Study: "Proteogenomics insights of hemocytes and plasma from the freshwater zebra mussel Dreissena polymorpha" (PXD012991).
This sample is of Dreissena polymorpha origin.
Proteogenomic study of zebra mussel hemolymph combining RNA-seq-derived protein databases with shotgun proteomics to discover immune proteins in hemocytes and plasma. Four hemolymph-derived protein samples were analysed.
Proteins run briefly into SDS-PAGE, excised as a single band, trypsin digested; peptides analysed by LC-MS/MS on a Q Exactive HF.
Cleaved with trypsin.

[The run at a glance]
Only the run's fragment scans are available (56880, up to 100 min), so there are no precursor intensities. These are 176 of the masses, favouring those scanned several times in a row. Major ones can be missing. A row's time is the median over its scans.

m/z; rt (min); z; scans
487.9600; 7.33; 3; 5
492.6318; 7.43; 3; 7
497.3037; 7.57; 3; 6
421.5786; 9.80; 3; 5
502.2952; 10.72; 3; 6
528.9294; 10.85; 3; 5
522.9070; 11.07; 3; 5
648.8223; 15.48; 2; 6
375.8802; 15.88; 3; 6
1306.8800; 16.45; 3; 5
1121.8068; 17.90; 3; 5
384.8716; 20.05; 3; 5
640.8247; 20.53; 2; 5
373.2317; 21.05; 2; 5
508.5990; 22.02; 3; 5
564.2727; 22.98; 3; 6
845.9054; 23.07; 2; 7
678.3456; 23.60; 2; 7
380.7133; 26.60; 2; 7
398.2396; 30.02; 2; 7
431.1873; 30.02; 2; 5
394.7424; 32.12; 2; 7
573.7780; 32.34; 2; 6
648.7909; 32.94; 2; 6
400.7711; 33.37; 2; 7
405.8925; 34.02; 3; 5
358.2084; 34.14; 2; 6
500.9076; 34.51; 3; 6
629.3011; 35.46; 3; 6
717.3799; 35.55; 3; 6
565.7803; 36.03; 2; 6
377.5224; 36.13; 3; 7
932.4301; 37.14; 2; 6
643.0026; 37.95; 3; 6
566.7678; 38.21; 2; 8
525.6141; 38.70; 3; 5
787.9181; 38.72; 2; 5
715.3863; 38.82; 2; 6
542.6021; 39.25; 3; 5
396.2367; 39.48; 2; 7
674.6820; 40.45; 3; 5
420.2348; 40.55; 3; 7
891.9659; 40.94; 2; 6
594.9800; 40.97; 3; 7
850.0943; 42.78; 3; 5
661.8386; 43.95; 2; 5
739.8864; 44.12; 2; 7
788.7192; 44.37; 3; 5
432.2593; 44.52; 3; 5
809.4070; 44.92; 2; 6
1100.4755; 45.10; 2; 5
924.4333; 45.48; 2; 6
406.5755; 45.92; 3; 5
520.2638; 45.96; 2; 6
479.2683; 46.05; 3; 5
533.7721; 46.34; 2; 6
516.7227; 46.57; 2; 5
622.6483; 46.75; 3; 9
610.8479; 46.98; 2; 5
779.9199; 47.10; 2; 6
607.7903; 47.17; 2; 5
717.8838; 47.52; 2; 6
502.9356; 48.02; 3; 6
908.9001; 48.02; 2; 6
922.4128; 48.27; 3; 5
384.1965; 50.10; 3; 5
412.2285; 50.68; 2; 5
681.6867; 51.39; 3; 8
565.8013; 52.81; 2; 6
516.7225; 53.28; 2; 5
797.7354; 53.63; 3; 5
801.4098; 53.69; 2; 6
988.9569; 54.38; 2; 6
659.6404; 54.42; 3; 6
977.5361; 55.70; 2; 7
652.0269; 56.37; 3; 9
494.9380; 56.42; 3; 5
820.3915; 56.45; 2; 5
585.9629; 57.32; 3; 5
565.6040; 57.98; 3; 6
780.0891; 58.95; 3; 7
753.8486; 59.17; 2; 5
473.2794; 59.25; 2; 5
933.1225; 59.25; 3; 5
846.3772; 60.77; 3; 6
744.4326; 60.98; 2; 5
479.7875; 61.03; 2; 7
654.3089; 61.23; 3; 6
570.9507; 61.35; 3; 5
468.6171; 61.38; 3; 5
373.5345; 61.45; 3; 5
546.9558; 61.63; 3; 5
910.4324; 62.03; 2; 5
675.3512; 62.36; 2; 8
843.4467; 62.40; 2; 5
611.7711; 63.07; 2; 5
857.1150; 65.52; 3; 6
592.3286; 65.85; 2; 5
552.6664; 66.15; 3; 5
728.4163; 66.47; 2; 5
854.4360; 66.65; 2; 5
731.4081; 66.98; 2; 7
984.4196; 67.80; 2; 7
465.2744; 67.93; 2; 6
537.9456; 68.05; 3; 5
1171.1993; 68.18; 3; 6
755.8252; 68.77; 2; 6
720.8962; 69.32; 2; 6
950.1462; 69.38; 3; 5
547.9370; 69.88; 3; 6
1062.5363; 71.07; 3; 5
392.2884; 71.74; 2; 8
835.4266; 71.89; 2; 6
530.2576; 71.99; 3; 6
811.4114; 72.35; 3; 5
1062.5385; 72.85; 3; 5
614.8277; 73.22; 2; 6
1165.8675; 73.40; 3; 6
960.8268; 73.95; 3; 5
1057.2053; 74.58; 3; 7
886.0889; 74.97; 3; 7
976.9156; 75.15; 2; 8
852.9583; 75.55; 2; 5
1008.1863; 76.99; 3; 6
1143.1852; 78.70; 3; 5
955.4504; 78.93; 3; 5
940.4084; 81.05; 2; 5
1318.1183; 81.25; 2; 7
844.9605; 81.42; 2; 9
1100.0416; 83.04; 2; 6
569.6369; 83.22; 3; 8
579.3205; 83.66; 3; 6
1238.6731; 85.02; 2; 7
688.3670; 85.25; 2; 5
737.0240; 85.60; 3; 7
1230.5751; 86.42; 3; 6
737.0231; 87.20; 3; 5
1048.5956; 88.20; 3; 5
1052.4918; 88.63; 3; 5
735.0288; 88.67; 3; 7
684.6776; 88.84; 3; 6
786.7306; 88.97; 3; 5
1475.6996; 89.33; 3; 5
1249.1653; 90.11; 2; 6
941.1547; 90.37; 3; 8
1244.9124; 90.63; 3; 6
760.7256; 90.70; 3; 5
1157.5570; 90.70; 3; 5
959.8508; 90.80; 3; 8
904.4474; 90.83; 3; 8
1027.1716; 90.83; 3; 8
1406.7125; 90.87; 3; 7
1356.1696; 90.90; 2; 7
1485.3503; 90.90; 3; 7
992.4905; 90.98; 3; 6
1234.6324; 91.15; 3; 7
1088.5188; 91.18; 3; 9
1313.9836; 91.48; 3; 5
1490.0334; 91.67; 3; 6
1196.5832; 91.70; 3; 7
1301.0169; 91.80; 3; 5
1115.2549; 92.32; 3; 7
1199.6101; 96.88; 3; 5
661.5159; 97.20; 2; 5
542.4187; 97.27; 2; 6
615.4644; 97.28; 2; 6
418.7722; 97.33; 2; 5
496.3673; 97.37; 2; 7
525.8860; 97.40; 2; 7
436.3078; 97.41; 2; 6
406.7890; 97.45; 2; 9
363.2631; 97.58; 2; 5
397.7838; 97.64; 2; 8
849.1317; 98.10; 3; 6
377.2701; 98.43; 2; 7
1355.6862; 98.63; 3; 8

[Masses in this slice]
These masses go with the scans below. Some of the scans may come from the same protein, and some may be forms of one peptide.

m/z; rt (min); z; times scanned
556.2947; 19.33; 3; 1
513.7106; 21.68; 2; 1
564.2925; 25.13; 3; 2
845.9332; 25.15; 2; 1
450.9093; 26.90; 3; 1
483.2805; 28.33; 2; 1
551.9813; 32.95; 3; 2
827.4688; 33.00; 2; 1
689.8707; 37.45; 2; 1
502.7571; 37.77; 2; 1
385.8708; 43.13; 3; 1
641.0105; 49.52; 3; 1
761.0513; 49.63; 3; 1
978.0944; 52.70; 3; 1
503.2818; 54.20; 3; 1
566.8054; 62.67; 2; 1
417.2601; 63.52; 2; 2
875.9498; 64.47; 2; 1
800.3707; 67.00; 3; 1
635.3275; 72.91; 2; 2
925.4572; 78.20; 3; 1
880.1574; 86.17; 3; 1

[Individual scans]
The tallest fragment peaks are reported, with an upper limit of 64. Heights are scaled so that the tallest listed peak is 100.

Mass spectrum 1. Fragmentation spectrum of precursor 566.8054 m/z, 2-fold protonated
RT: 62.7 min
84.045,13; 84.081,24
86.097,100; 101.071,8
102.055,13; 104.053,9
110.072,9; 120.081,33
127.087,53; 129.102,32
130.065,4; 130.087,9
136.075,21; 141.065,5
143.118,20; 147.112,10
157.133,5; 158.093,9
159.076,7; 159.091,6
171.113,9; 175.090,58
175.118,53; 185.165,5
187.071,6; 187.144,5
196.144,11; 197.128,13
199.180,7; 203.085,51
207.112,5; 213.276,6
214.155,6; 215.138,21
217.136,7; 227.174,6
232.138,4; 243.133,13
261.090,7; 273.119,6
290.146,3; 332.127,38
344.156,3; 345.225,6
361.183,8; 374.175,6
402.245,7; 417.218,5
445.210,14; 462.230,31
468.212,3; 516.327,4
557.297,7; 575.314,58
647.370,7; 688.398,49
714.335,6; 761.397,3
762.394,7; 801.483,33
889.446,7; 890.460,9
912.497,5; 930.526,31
Assigned peaks: y1 175.12 | y2 290.15 | y3 361.18 | y4 462.23 | y5 575.31 | y6 688.40 | y7 801.48 | y8 930.53 | b2 203.09 | b3 332.13 | b4 445.21 | y1-NH3 158.09 | y2-NH3 273.12 | y3-NH3 344.16 | a2 175.09 | a4 417.22 | int. AD-CO 159.08 | int. AD 187.07 | int. LT-CO 187.14 | int. LT-H2O 197.13 | int. LI-CO 199.18 | int. LT 215.14 | int. LI 227.17 | int. EL 243.13 | int. ME 261.09 | int. MEL 374.18 | imm(E-H2O) 84.05 | imm(L/I) 86.10 | imm(E) 102.06 | imm(M) 104.05
Best hit: AMELILTADR
Estimated probability: 0.99
Alternative assignments: none found

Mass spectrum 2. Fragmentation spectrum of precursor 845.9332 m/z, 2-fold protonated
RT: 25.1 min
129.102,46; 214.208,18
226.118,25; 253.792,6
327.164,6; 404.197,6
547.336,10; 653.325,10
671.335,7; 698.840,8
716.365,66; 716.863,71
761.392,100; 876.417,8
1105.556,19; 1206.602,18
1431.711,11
Assigned peaks: y7 761.39 | y8 876.42 | y10 1105.56 | y11 1206.60 | y13 1431.71 | y13^2 716.37 | int. PQ 226.12 | int. PQT 327.16 | int. PQTTKD 671.34 | y13^2+i 716.86
Best hit: MKPQTTKDPTGPFSR
Estimated probability: 0.90
Alternative assignments: none found

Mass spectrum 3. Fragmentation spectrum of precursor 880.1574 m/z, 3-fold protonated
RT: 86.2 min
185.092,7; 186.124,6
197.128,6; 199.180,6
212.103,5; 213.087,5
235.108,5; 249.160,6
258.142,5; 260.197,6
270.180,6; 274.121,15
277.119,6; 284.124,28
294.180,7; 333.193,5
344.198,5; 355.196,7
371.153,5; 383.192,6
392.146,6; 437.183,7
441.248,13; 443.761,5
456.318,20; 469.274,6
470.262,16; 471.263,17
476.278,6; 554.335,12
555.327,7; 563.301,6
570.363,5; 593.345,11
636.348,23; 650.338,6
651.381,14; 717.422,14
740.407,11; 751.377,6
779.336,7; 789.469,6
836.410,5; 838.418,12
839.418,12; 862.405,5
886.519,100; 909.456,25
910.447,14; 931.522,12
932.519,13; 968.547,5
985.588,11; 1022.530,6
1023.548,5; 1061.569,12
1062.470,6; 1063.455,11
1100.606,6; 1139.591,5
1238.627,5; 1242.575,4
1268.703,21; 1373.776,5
Assigned peaks: y2 333.19 | y4 593.35 | y6 789.47 | y7 886.52 | y7^2 443.76 | y8 985.59 | y9 1100.61 | y11 1268.70 | b3 270.18 | b5 469.27 | y8-NH3 968.55 | b7-H2O 651.38 | int. PAD 284.12 | int. VPP 294.18 | int. PVF 344.20 | int. SPAD 371.15 | int. PADV 383.19 | int. PPVF 441.25 | int. PPVFL 554.34
Best hit: LGVQALSIGVNGATSPADVPPVFLWK as its M+2 isotope
Estimated probability: 0.85
Alternative assignments: LGVQALSIGVN[Deamidated]GATSPADVPPVFLWK as its M+1 isotope (0.05)
The 1 Da shift has two readings: isotope or deamidation.

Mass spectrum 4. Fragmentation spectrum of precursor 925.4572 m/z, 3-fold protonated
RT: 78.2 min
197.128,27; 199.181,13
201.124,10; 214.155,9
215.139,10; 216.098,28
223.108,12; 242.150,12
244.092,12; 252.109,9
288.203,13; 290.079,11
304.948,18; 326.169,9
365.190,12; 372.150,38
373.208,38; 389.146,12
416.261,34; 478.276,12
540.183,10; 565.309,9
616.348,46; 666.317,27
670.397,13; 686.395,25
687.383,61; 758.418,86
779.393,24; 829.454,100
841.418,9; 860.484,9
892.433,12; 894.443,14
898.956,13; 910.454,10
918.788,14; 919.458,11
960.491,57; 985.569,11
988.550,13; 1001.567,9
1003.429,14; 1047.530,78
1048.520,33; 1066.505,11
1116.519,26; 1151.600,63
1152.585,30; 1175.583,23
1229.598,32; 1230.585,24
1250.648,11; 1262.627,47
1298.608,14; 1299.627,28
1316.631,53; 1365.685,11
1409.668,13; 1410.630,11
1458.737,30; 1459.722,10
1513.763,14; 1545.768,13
Assigned peaks: y2 288.20 | y4 416.26 | y6 616.35 | y7 687.38 | y8 758.42 | y9 829.45 | y10 960.49 | y11 1047.53 | y12 1175.58 | y13 1262.63 | y15 1458.74 | y16 1545.77 | b4 540.18 | b9 1003.43 | b10 1116.52 | b11 1229.60 | b12 1316.63 | b12-H2O 1298.61 | a2 223.11 | precursor-H2O^3 919.46 | int. PV 197.13 | int. LS 201.12 | int. SQ 216.10 | int. GAL 242.15 | int. GGH 252.11 | int. C[Carbamidomethyl]E 290.08 | int. C[Carbamidomethyl]EV 389.15
Best hit: SYC[Carbamidomethyl]EVLGGHLLSPVSQSMAAAAEGALR
Estimated probability: 0.99
Alternative assignments: none found

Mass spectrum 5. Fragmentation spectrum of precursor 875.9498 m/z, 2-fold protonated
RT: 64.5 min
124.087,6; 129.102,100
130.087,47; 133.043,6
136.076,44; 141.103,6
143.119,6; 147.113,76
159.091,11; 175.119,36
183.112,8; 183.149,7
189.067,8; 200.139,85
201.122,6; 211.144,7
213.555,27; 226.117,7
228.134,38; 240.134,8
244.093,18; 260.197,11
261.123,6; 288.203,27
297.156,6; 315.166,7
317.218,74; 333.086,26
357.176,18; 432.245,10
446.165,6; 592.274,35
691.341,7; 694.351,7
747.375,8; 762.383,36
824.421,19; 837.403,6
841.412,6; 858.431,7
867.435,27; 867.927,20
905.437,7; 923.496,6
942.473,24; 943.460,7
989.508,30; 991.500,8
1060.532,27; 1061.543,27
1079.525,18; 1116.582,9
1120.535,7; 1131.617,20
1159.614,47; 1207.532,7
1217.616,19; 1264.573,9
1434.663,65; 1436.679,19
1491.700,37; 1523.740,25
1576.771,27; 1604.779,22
Assigned peaks: y1 147.11 | y2 260.20 | y3 317.22 | y4 432.25 | y5 592.27 | y6 691.34 | y7 762.38 | y13 1523.74 | b2 228.13 | b3 315.17 | b6 747.38 | b8 989.51 | b9 1060.53 | b10 1159.61 | b12 1434.66 | b13 1491.70 | b14 1604.78 | y1-H2O 129.10 | y1-NH3 130.09 | b3-H2O 297.16 | a2 200.14 | a10 1131.62 | a14 1576.77 | precursor-NH3^2 867.44 | int. IS-H2O 183.11 | int. IS 201.12 | int. C[Carbamidomethyl]DG 333.09 | imm(C(cam)) 133.04 | b9+i 1061.54
Best hit: NISFERLEAVC[Carbamidomethyl]DGLK
Estimated probability: 0.90
Alternative assignments: none found

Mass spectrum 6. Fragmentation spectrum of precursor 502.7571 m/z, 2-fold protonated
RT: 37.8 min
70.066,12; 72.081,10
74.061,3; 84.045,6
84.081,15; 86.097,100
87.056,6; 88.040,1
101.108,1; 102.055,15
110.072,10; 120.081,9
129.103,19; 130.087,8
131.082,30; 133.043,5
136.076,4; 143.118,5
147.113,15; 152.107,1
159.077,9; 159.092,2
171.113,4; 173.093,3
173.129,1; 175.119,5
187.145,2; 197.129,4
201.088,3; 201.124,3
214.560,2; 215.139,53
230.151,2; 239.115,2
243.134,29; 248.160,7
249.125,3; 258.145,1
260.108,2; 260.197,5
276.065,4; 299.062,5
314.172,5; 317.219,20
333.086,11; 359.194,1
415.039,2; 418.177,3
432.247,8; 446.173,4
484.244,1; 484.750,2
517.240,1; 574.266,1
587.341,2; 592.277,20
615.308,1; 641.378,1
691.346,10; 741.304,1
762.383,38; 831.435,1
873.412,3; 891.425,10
Compared with scan 5, this peptide measures about 746.39 Da lighter. Recurring here: scan 5's y1, y2, y3, y4, y5, y6 and y7.
Assigned peaks: y1 147.11 | y2 260.20 | y3 317.22 | y4 432.25 | y5 592.28 | y6 691.35 | y7 762.38 | y8 891.43 | b2 243.13 | b3 314.17 | y1-H2O 129.10 | y1-NH3 130.09 | y5-H2O 574.27 | y8-H2O 873.41 | a2 215.14 | int. AV-CO 143.12 | int. AV 171.11 | int. EA-CO 173.09 | int. EA 201.09 | int. VC[Carbamidomethyl] 260.11 | int. C[Carbamidomethyl]D 276.07 | int. C[Carbamidomethyl]DG 333.09 | int. AVC[Carbamidomethyl]D 446.17 | imm(V) 72.08 | imm(E-H2O) 84.05 | imm(K-NH3) 84.08 | imm(L/I) 86.10 | imm(D) 88.04 | imm(K) 101.11 | imm(E) 102.06 | imm(C(cam)) 133.04
Best hit: LEAVC[Carbamidomethyl]DGLK
Estimated probability: 0.99
Alternative assignments: none found

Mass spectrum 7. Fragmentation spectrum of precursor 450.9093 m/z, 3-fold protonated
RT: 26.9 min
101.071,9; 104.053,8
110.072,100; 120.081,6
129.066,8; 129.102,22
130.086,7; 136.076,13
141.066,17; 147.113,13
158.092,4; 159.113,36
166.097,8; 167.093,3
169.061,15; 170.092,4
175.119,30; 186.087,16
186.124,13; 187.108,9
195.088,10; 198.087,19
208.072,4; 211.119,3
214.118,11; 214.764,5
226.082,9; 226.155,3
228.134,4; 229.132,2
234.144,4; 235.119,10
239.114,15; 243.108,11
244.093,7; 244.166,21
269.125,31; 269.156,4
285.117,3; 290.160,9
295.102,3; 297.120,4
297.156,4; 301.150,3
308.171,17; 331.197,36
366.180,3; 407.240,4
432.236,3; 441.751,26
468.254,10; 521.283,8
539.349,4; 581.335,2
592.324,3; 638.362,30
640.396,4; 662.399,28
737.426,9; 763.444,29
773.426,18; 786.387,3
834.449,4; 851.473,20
Assigned peaks: y1 147.11 | y2 234.14 | y3 331.20 | y4 468.25 | y5 581.34 | y6 638.36 | y7 737.43 | y8 851.47 | b2 186.09 | b3 243.11 | y1-H2O 129.10 | y1-NH3 130.09 | y8-NH3 834.45 | b2-NH3 169.06 | b3-NH3 226.08 | b4-NH3 297.12 | a2 158.09 | int. SVN 301.15 | int. GIH 308.17 | int. VGIH 407.24 | imm(H) 110.07
Best hit: ANGASVNVGIHPSK
Estimated probability: 0.99
Alternative assignments: none found

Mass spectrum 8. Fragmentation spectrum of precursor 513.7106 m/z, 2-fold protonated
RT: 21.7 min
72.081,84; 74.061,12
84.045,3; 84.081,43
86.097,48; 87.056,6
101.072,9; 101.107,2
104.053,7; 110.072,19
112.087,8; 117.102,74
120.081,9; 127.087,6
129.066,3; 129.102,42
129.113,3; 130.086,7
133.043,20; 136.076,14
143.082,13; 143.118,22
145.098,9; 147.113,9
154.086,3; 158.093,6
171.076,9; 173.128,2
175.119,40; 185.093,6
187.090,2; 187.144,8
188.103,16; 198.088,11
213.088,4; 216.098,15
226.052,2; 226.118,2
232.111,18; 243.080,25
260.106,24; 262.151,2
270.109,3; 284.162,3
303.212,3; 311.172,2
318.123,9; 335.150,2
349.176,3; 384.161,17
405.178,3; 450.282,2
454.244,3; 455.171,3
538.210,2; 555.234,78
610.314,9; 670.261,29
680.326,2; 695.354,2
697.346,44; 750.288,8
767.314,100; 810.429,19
Assigned peaks: y1 175.12 | y2 335.15 | y4 555.23 | y5 670.26 | y6 767.31 | y6^2 384.16 | b2 260.11 | y1-NH3 158.09 | y2-NH3 318.12 | y4-NH3 538.21 | y6-NH3 750.29 | y7-H2O^2 455.17 | a2 232.11 | int. PD-CO 185.09 | int. PD 213.09 | int. PDG 270.11 | imm(V) 72.08 | imm(R-NH3) 112.09 | imm(R) 129.11 | imm(C(cam)) 133.04 | imm(Y) 136.08
Best hit: VC[Carbamidomethyl]PDGYC[Carbamidomethyl]R
Estimated probability: 0.99
Alternative assignments: none found

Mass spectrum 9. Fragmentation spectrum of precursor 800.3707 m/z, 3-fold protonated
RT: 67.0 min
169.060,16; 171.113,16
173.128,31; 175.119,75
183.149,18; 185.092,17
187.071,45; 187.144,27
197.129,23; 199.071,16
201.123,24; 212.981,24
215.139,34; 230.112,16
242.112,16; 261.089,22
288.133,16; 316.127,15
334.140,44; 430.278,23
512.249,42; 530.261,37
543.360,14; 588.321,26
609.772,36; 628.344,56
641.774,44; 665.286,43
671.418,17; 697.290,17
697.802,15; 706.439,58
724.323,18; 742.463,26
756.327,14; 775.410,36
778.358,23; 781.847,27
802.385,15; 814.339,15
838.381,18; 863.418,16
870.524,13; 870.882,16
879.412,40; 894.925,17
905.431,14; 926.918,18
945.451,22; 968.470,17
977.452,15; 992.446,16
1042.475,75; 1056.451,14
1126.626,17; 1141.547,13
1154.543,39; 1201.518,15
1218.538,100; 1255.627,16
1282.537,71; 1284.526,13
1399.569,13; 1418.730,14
Assigned peaks: y1 175.12 | y6 628.34 | y7 775.41 | y9^2 512.25 | y8-NH3 905.43 | b7-H2O 838.38
Best hit: NDLWNNVVMSGGSTM[Oxidation]FPGIADR as its M+2 isotope
Estimated probability: 0.35
Alternative assignments: NDLWNNVVM[Oxidation]SGGSTMFPGIADR as its M+2 isotope (0.15)
The site of the modification is ambiguous.

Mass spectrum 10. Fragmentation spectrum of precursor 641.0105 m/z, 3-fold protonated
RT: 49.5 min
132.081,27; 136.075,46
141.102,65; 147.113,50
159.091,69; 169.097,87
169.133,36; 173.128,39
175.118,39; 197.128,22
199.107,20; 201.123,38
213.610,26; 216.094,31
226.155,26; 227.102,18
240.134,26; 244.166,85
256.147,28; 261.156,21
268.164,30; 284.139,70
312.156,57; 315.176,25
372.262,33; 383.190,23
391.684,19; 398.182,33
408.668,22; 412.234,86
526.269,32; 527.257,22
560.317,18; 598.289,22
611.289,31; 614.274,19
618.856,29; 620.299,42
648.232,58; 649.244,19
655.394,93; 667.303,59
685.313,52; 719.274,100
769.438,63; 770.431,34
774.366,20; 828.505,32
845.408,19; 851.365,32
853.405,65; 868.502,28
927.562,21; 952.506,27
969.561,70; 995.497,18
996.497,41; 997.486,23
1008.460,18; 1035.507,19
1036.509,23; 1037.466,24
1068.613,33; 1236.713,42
Assigned peaks: y1 147.11 | y2 244.17 | y3 372.26 | y5 655.39 | y6 769.44 | y7 868.50 | y8 969.56 | y9 1068.61 | y11 1236.71 | y11^2 618.86 | b2 169.10 | b3 268.16 | b4 383.19 | b7 598.29 | b8 685.31 | b10 853.41 | y2-H2O 226.16 | b8-H2O 667.30 | b12-H2O 1035.51 | a2 141.10 | int. PV-CO 169.13 | int. VT-CO 173.13 | int. PV 197.13 | int. VT 201.12 | int. PW 284.14 | int. PVD 312.16 | int. NPW 398.18 | int. PWK 412.23 | imm(W) 159.09 | b12-H2O+i 1036.51
Best hit: APVDSAGSPAVTVNPWKPK
Estimated probability: 0.95
Alternative assignments: none found

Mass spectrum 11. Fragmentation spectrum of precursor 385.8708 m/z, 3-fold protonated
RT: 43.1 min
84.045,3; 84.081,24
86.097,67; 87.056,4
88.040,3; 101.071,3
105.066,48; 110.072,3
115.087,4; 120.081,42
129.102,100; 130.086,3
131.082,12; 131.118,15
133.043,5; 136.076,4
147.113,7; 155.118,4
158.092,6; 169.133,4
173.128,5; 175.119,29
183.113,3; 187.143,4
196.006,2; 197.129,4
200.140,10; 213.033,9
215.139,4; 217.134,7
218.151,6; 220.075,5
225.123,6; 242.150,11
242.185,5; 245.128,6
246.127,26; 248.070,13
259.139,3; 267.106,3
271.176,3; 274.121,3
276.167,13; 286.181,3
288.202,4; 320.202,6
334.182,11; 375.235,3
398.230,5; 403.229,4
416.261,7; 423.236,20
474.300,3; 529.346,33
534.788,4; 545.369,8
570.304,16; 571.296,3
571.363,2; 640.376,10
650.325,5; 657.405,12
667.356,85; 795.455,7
Assigned peaks: y1 175.12 | y2 276.17 | y3 423.24 | y4 570.30 | y5 667.36 | y5^2 334.18 | y6 795.46 | y6^2 398.23 | y8^2 534.79 | b2 248.07 | b4^2 245.13 | y1-NH3 158.09 | y2-NH3 259.14 | y5-NH3 650.33 | a2 220.08 | int. IK 242.19 | int. C[Carbamidomethyl]I-CO 246.13 | int. C[Carbamidomethyl]I 274.12 | imm(K-NH3) 84.08 | imm(L/I) 86.10 | imm(F) 120.08 | imm(C(cam)) 133.04
Best hit: SC[Carbamidomethyl]IKPFFTR
Estimated probability: 0.99
Alternative assignments: none found

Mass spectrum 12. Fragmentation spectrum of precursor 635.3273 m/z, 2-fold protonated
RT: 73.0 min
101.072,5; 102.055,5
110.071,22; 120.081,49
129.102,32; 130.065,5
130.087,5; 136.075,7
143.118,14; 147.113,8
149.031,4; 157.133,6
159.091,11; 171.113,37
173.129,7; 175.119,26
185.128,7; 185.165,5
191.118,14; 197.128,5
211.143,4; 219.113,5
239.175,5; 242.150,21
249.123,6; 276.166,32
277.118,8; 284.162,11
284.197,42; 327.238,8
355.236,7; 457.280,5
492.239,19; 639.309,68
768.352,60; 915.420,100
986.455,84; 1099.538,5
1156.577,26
Assigned peaks: y1 175.12 | y2 276.17 | y4 492.24 | y5 639.31 | y6 768.35 | y7 915.42 | y8 986.46 | y9 1099.54 | y10 1156.58 | b2 171.11 | b3 284.20 | b4 355.24 | a2 143.12 | a4 327.24 | int. LA-CO 157.13 | int. LA 185.13 | int. AF-CO 191.12 | int. AF 219.11 | int. GLA 242.15 | int. FE-CO 249.12 | int. FE 277.12 | imm(E) 102.06 | imm(F) 120.08
Best hit: LGLAFEFSETR
Estimated probability: 0.99
Alternative assignments: none found

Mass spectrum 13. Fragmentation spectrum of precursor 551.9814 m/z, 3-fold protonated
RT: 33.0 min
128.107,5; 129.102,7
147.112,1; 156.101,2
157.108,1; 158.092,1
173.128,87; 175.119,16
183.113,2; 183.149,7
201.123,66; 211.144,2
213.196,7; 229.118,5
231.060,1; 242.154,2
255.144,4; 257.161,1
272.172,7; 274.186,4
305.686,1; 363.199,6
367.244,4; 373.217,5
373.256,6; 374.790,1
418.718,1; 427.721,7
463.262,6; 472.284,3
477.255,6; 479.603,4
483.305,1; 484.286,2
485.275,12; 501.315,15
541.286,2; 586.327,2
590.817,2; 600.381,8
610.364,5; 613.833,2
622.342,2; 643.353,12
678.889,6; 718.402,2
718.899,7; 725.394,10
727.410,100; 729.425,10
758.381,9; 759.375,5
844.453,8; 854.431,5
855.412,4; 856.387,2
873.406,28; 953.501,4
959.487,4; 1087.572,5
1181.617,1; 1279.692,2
Assigned peaks: y1 175.12 | y2 274.19 | y3 373.26 | y4 501.32 | y5 600.38 | y6 729.43 | y7 844.45 | y8 959.49 | y9 1087.57 | y10^2 622.34 | y11^2 678.89 | y12^2 727.41 | y12^3 485.28 | b2 201.12 | b8^2 463.26 | y1-H2O 157.11 | y1-NH3 158.09 | y2-NH3 257.16 | y4-H2O 483.31 | y4-NH3 484.29 | y10-NH3^2 613.83 | y12-H2O^2 718.40 | y12-NH3^2 718.90 | b2-H2O 183.11 | a2 173.13 | int. IP-CO 183.15 | int. IP 211.14 | int. DD 231.06 | int. PIR 367.24 | int. PIRKD 610.36 | int. PIRKDD 725.39
Best hit: SIPIRKDDEVQVVR
Estimated probability: 0.99
Alternative assignments: none found
Probably mixed in: DIDDGNVTPR, 2+, precursor 551.26. Ions: b2 229.12 | y2 272.17 | y3 373.22 | y4 472.28 | y5 586.33 | y6 643.35 | y7 758.38 | y8 873.41

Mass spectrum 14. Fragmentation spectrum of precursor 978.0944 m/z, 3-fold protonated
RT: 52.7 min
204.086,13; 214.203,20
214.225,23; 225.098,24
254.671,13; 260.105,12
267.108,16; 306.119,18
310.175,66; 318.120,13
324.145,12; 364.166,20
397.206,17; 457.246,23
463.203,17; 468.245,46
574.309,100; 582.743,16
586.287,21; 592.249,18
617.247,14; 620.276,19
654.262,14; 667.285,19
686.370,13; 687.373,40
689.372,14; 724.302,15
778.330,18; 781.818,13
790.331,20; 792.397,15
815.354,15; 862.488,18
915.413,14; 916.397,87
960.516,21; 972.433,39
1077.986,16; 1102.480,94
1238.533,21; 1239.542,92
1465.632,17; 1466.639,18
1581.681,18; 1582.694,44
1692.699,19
Assigned peaks: y2 310.18 | y3 457.25 | y4 586.29 | y6 815.35 | y7 916.40 | y8 1102.48 | y9 1239.54 | y9^2 620.28 | y12 1581.68 | b2 225.10 | b5 592.25 | b6 778.33 | b11^2 582.74 | b14 1465.63 | b15^2 790.33 | b17^2 915.41 | b12-H2O^2 617.25 | b13-NH3^2 667.29 | b14-H2O^2 724.30 | b15-NH3^2 781.82 | int. EH 267.11 | int. HW 324.15 | b14+i 1466.64 | y12+i 1582.69
Best hit: HSEHTWGSAGNSVDNIHWTNDEFYK as its M+1 isotope
Estimated probability: 0.95
Alternative assignments: none found

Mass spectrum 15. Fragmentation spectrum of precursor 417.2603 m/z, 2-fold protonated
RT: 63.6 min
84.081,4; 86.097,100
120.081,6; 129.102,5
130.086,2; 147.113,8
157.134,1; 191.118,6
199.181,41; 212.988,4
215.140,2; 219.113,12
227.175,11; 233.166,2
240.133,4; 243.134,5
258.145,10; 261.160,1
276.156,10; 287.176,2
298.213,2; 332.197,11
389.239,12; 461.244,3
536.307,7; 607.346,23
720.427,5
Assigned peaks: y1 147.11 | y2 276.16 | y3 389.24 | y4 536.31 | y5 607.35 | y6 720.43 | b2 227.18 | b3 298.21 | y1-H2O 129.10 | y1-NH3 130.09 | y2-H2O 258.15 | a2 199.18 | int. AF-CO 191.12 | int. LE-CO 215.14 | int. AF 219.11 | int. FL-CO 233.17 | int. LE 243.13 | int. FL 261.16 | int. LAF 332.20 | imm(K-NH3) 84.08 | imm(L/I) 86.10 | imm(F) 120.08
Best hit: LLAFLEK
Estimated probability: 0.99
Alternative assignments: none found

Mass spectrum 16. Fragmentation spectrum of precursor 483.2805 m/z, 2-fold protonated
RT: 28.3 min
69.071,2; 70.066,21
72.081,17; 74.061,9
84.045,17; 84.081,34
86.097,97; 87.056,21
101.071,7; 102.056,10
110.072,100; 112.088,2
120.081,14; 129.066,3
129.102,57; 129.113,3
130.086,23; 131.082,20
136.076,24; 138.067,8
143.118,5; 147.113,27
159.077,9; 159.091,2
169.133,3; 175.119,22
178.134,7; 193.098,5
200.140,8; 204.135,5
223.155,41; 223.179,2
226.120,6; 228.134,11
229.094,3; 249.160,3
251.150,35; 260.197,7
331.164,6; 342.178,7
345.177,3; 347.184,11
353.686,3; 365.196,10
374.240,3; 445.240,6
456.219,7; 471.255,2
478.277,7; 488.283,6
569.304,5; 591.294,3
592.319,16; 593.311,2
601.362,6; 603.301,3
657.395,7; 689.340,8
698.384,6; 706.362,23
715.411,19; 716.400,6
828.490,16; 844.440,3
Assigned peaks: y1 147.11 | y2 260.20 | y3 374.24 | y4 488.28 | y5 601.36 | y6 715.41 | y7 828.49 | b2 251.15 | b3 365.20 | b4 478.28 | b5 592.32 | b6 706.36 | b6^2 353.69 | y1-H2O 129.10 | y1-NH3 130.09 | y4-NH3 471.26 | y6-NH3 698.38 | b3-H2O 347.18 | b6-NH3 689.34 | b6-NH3^2 345.18 | a2 223.16 | int. LN-CO 200.14 | int. LN 228.13 | int. NN 229.09 | int. NLN 342.18 | int. NLNN 456.22 | imm(K-NH3) 84.08 | imm(L/I) 86.10 | imm(N) 87.06 | imm(H) 110.07
Best hit: HLNLNNIK
Estimated probability: 0.99
Alternative assignments: none found

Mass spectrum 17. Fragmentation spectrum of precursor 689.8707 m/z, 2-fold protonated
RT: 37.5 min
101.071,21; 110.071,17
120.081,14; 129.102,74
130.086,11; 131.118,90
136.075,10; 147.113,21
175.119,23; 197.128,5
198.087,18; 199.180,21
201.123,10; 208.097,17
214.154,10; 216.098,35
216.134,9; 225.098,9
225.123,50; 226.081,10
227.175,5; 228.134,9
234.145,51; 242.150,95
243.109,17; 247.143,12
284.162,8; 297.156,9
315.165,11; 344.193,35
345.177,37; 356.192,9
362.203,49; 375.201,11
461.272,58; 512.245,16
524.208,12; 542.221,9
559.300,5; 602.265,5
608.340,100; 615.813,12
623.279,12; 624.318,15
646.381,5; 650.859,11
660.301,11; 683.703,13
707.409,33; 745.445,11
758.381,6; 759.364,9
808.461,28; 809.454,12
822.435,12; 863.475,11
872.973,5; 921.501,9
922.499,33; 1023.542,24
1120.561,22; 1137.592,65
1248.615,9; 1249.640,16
Assigned peaks: nothing assigned
Best hit: unassigned

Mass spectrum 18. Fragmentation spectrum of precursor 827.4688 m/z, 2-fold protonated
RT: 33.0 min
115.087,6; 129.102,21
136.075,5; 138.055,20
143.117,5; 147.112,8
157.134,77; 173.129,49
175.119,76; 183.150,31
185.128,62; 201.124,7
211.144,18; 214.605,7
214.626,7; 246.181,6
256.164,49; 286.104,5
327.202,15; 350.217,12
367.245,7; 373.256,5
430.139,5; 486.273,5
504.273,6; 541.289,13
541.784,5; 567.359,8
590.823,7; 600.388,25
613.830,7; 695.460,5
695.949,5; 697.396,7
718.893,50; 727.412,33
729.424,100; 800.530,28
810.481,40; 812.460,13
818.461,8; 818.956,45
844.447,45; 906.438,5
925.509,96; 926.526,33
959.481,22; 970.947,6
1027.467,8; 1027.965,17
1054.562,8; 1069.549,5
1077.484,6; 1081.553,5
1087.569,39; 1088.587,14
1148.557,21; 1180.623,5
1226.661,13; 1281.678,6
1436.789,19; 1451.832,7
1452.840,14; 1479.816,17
The same neutral mass as scan 13, in a different charge state and at about the same time. Recurring here: that scan's y1, y3, y5, y6, y7, y8, y9 and y12^2.
Assigned peaks: y1 175.12 | y3 373.26 | y5 600.39 | y6 729.42 | y7 844.45 | y8 959.48 | y9 1087.57 | y12^2 727.41 | b2 201.12 | b5 567.36 | b6 695.46 | b7 810.48 | b8 925.51 | b9 1054.56 | b11 1281.68 | b13 1479.82 | y9-H2O 1069.55 | y10-NH3 1226.66 | y10-NH3^2 613.83 | y12-NH3 1436.79 | y12-NH3^2 718.89 | a2 173.13 | precursor-H2O^2 818.46 | precursor-NH3^2 818.96 | int. IP-CO 183.15 | int. IP 211.14 | int. PIR 367.25
Best hit: SIPIRKDDEVQVVR
Estimated probability: 0.99
Alternative assignments: none found
Probably mixed in: ALAAVDC[Carbamidomethyl]TAESNKEIC[Carbamidomethyl]NKEEVK, 3+, precursor 827.06. Ions: y1 147.11 | b2 185.13 | y2 246.18 | b3 256.16 | b4 327.20 | y7 906.44 | y9 1148.56

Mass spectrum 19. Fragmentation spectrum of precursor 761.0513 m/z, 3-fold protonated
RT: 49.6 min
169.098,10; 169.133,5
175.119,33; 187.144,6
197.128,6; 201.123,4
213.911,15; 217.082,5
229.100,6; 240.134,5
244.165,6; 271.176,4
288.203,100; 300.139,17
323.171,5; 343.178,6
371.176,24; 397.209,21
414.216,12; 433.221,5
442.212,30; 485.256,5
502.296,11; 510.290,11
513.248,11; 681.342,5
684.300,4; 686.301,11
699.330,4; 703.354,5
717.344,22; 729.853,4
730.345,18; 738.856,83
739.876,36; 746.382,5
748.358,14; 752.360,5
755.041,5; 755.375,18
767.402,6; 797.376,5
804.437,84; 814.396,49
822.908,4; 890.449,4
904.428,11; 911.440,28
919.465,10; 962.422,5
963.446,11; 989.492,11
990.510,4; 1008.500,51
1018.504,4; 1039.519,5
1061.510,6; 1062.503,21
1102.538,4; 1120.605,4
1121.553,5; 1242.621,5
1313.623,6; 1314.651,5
Assigned peaks: y1 175.12 | y7 804.44 | y8 919.47 | y18^2 1062.50 | b3 433.22 | b6 748.36 | b11^2 681.34 | b12^2 738.86 | b14^2 822.91 | b15^2 904.43 | y3-NH3 343.18 | b6-H2O 730.35 | b9-NH3 1102.54 | b12-H2O^2 729.85 | b14-NH3^2 814.40 | precursor-NH3^3 755.04 | precursor-NH3^3+i 755.38
Best hit: RFEVTDRTNIEDPAYLNAR as its M+1 isotope
Estimated probability: 0.90
Alternative assignments: none found

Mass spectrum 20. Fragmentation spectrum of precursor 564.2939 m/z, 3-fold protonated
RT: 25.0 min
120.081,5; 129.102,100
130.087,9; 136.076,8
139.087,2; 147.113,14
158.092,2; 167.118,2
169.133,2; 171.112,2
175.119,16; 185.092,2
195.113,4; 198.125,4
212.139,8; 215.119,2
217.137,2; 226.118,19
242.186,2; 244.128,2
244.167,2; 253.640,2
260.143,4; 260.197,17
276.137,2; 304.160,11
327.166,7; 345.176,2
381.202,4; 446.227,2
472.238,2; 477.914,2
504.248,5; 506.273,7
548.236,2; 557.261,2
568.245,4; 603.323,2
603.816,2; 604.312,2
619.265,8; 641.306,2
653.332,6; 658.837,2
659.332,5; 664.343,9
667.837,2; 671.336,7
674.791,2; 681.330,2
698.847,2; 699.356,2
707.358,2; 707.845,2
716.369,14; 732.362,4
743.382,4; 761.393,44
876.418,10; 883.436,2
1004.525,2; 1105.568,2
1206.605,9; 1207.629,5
Same neutral mass as scan 2, at another charge and at about the same time. Recurring here: scan 2's y7, y8, y10, y11 and y13^2.
Assigned peaks: y1 175.12 | y4 506.27 | y4^2 253.64 | y6 664.34 | y7 761.39 | y7^2 381.20 | y8 876.42 | y9 1004.53 | y10 1105.57 | y11 1206.61 | y11^2 603.82 | y12^2 667.84 | y13^2 716.37 | y13^3 477.91 | b2 260.14 | y1-NH3 158.09 | y7-H2O 743.38 | y12-H2O^2 658.84 | y12-NH3^2 659.33 | y13-H2O^2 707.36 | y13-NH3^2 707.85 | int. PQT 327.17 | int. TKD 345.18 | int. TTKD 446.23 | int. PQTTKD 671.34 | imm(F) 120.08 | y11^2+i 604.31
Best hit: MKPQTTKDPTGPFSR
Estimated probability: 0.99
Alternative assignments: none found

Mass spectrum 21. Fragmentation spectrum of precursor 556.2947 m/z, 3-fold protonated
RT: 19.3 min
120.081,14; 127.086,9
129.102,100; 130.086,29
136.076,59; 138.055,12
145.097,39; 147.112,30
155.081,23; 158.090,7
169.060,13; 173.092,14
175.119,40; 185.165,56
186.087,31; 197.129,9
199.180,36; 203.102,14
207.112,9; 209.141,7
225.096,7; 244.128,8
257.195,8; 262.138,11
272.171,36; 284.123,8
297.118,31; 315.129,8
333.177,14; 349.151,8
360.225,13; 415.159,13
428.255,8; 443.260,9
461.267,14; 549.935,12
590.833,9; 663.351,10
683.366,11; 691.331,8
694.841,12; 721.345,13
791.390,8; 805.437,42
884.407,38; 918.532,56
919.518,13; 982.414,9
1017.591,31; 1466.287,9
Assigned peaks: y1 147.11 | y3 333.18 | y4 461.27 | y7 805.44 | y8 918.53 | y9 1017.59 | y10^2 590.83 | y12^2 683.37 | b2 173.09 | y1-H2O 129.10 | y1-NH3 130.09 | y4-H2O 443.26 | b2-H2O 155.08 | b3-H2O 284.12 | a2 145.10 | int. EGQ-H2O 297.12 | int. EGQ 315.13 | int. GQY 349.15 | imm(Y) 136.08
Best hit: ATEGQYVITDKKGEK
Estimated probability: 0.99
Alternative assignments: none found

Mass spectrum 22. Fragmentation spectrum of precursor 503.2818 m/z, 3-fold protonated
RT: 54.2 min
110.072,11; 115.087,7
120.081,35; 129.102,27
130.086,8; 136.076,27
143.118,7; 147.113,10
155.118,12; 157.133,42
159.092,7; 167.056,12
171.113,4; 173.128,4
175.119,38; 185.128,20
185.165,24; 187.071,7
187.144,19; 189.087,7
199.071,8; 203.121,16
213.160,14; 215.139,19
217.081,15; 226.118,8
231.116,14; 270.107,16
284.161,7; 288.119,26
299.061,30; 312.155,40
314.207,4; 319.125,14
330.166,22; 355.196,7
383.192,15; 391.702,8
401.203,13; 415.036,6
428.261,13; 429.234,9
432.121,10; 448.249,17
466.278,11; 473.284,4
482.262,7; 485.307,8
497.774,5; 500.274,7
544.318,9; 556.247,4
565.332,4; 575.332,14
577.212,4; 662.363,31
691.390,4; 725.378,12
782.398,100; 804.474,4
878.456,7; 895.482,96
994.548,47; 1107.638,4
Assigned peaks: y1 175.12 | y3 466.28 | y5 725.38 | y6 782.40 | y6^2 391.70 | y7 895.48 | y7^2 448.25 | y8 994.55 | y8^2 497.77 | y9 1107.64 | y11^2 662.36 | b2 185.13 | b4 401.20 | y7-NH3 878.46 | b4-H2O 383.19 | a2 157.13 | int. IG-CO 143.12 | int. IG 171.11 | int. LV-CO 185.17 | int. AD 187.07 | int. TL-CO 187.14 | int. DT-CO 189.09 | int. DT-H2O 199.07 | int. LV 213.16 | int. TL 215.14 | int. DT 217.08 | int. ADT-H2O 270.11 | int. ADT 288.12 | int. DTL-H2O 312.16 | int. TLV 314.21 | int. DTL 330.17 | int. DTLV 429.23 | imm(Y) 136.08
Best hit: IADTLVIGC[Carbamidomethyl]VYKR
Estimated probability: 0.99
Alternative assignments: none found

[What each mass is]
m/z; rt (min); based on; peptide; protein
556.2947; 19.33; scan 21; ATEGQYVITDKKGEK; Enoyl-CoA hydratase, mitochondrial (A0A9D4B6D9)
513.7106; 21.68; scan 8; VC[Carbamidomethyl]PDGYC[Carbamidomethyl]R; C-type lectin domain-containing protein (A0A9D4LFZ7)
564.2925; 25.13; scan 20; MKPQTTKDPTGPFSR; Tropomodulin (A0A9D4LKB8)
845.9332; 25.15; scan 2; MKPQTTKDPTGPFSR; Tropomodulin (A0A9D4LKB8)
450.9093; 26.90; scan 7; ANGASVNVGIHPSK; KOW domain-containing protein (A0A9D4EW81)
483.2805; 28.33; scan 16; HLNLNNIK; Tropomodulin (A0A9D4LKB8)
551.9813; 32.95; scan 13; SIPIRKDDEVQVVR; KOW domain-containing protein (A0A9D4EW81)
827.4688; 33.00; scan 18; SIPIRKDDEVQVVR; KOW domain-containing protein (A0A9D4EW81)
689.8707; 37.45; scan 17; unknown; -
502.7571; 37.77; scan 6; LEAVC[Carbamidomethyl]DGLK; Tropomodulin (A0A9D4LKB8)
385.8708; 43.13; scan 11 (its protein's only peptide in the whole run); SC[Carbamidomethyl]IKPFFTR; Hsp90 co-chaperone Cdc37 (A0A9D4D1X2) (rests on one peptide)
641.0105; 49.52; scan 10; APVDSAGSPAVTVNPWKPK; Tropomodulin (A0A9D4LKB8)
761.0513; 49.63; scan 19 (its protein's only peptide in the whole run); RFEVTDRTNIEDPAYLNAR as its M+1 isotope; RRM domain-containing protein (A0A9D4E723) (rests on one peptide)
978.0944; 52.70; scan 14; HSEHTWGSAGNSVDNIHWTNDEFYK as its M+1 isotope; Glycoside hydrolase family 38 N-terminal domain-containing protein (A0A9D4JLR3)
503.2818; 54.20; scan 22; IADTLVIGC[Carbamidomethyl]VYKR; hydroxymethylbilane synthase (A0A9D3YUE7)
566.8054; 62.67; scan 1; AMELILTADR; Enoyl-CoA hydratase, mitochondrial (A0A9D4B6D9)
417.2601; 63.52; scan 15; LLAFLEK; Tropomodulin (A0A9D4LKB8)
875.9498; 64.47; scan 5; NISFERLEAVC[Carbamidomethyl]DGLK; Tropomodulin (A0A9D4LKB8)
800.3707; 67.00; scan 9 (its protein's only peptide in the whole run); NDLWNNVVMSGGSTM[Oxidation]FPGIADR as its M+2 isotope (only a guess); Actin (A0A9D4EGA0), if the peptide is right (rests on one peptide)
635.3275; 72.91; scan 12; LGLAFEFSETR; Tropomodulin (A0A9D4LKB8)
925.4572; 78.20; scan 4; SYC[Carbamidomethyl]EVLGGHLLSPVSQSMAAAAEGALR; C-type lectin domain-containing protein (A0A9D4LFZ7)
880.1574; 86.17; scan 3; LGVQALSIGVNGATSPADVPPVFLWK as its M+2 isotope; Glycoside hydrolase family 38 N-terminal domain-containing protein (A0A9D4JLR3)

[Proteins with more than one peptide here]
- Scans 1 and 21: 2 peptides of Enoyl-CoA hydratase, mitochondrial (DPMN_190724, A0A9D4B6D9). These scans cover residues 2-16 and 160-169 of its 262 residues.
- Scans 2, 5, 6, 10, 12, 15, 16 and 20: 7 peptides of Tropomodulin (DPMN_023044, A0A9D4LKB8). These scans cover residues 57-71, 74-80, 97-115, 212-234 and 329-339 of its 364 residues.
- Scans 3 and 14: 2 peptides of Glycoside hydrolase family 38 N-terminal domain-containing protein (DPMN_140453, A0A9D4JLR3). These scans cover residues 195-220 and 375-399 of its 556 residues.
- Scans 4 and 8: 2 peptides of C-type lectin domain-containing protein (DPMN_099163, A0A9D4LFZ7). These scans cover residues 34-41 and 61-87 of its 209 residues.
- Scans 7, 13 and 18: 2 peptides of KOW domain-containing protein (DPMN_166102, A0A9D4EW81). These scans cover residues 46-59 and 90-103 of its 143 residues.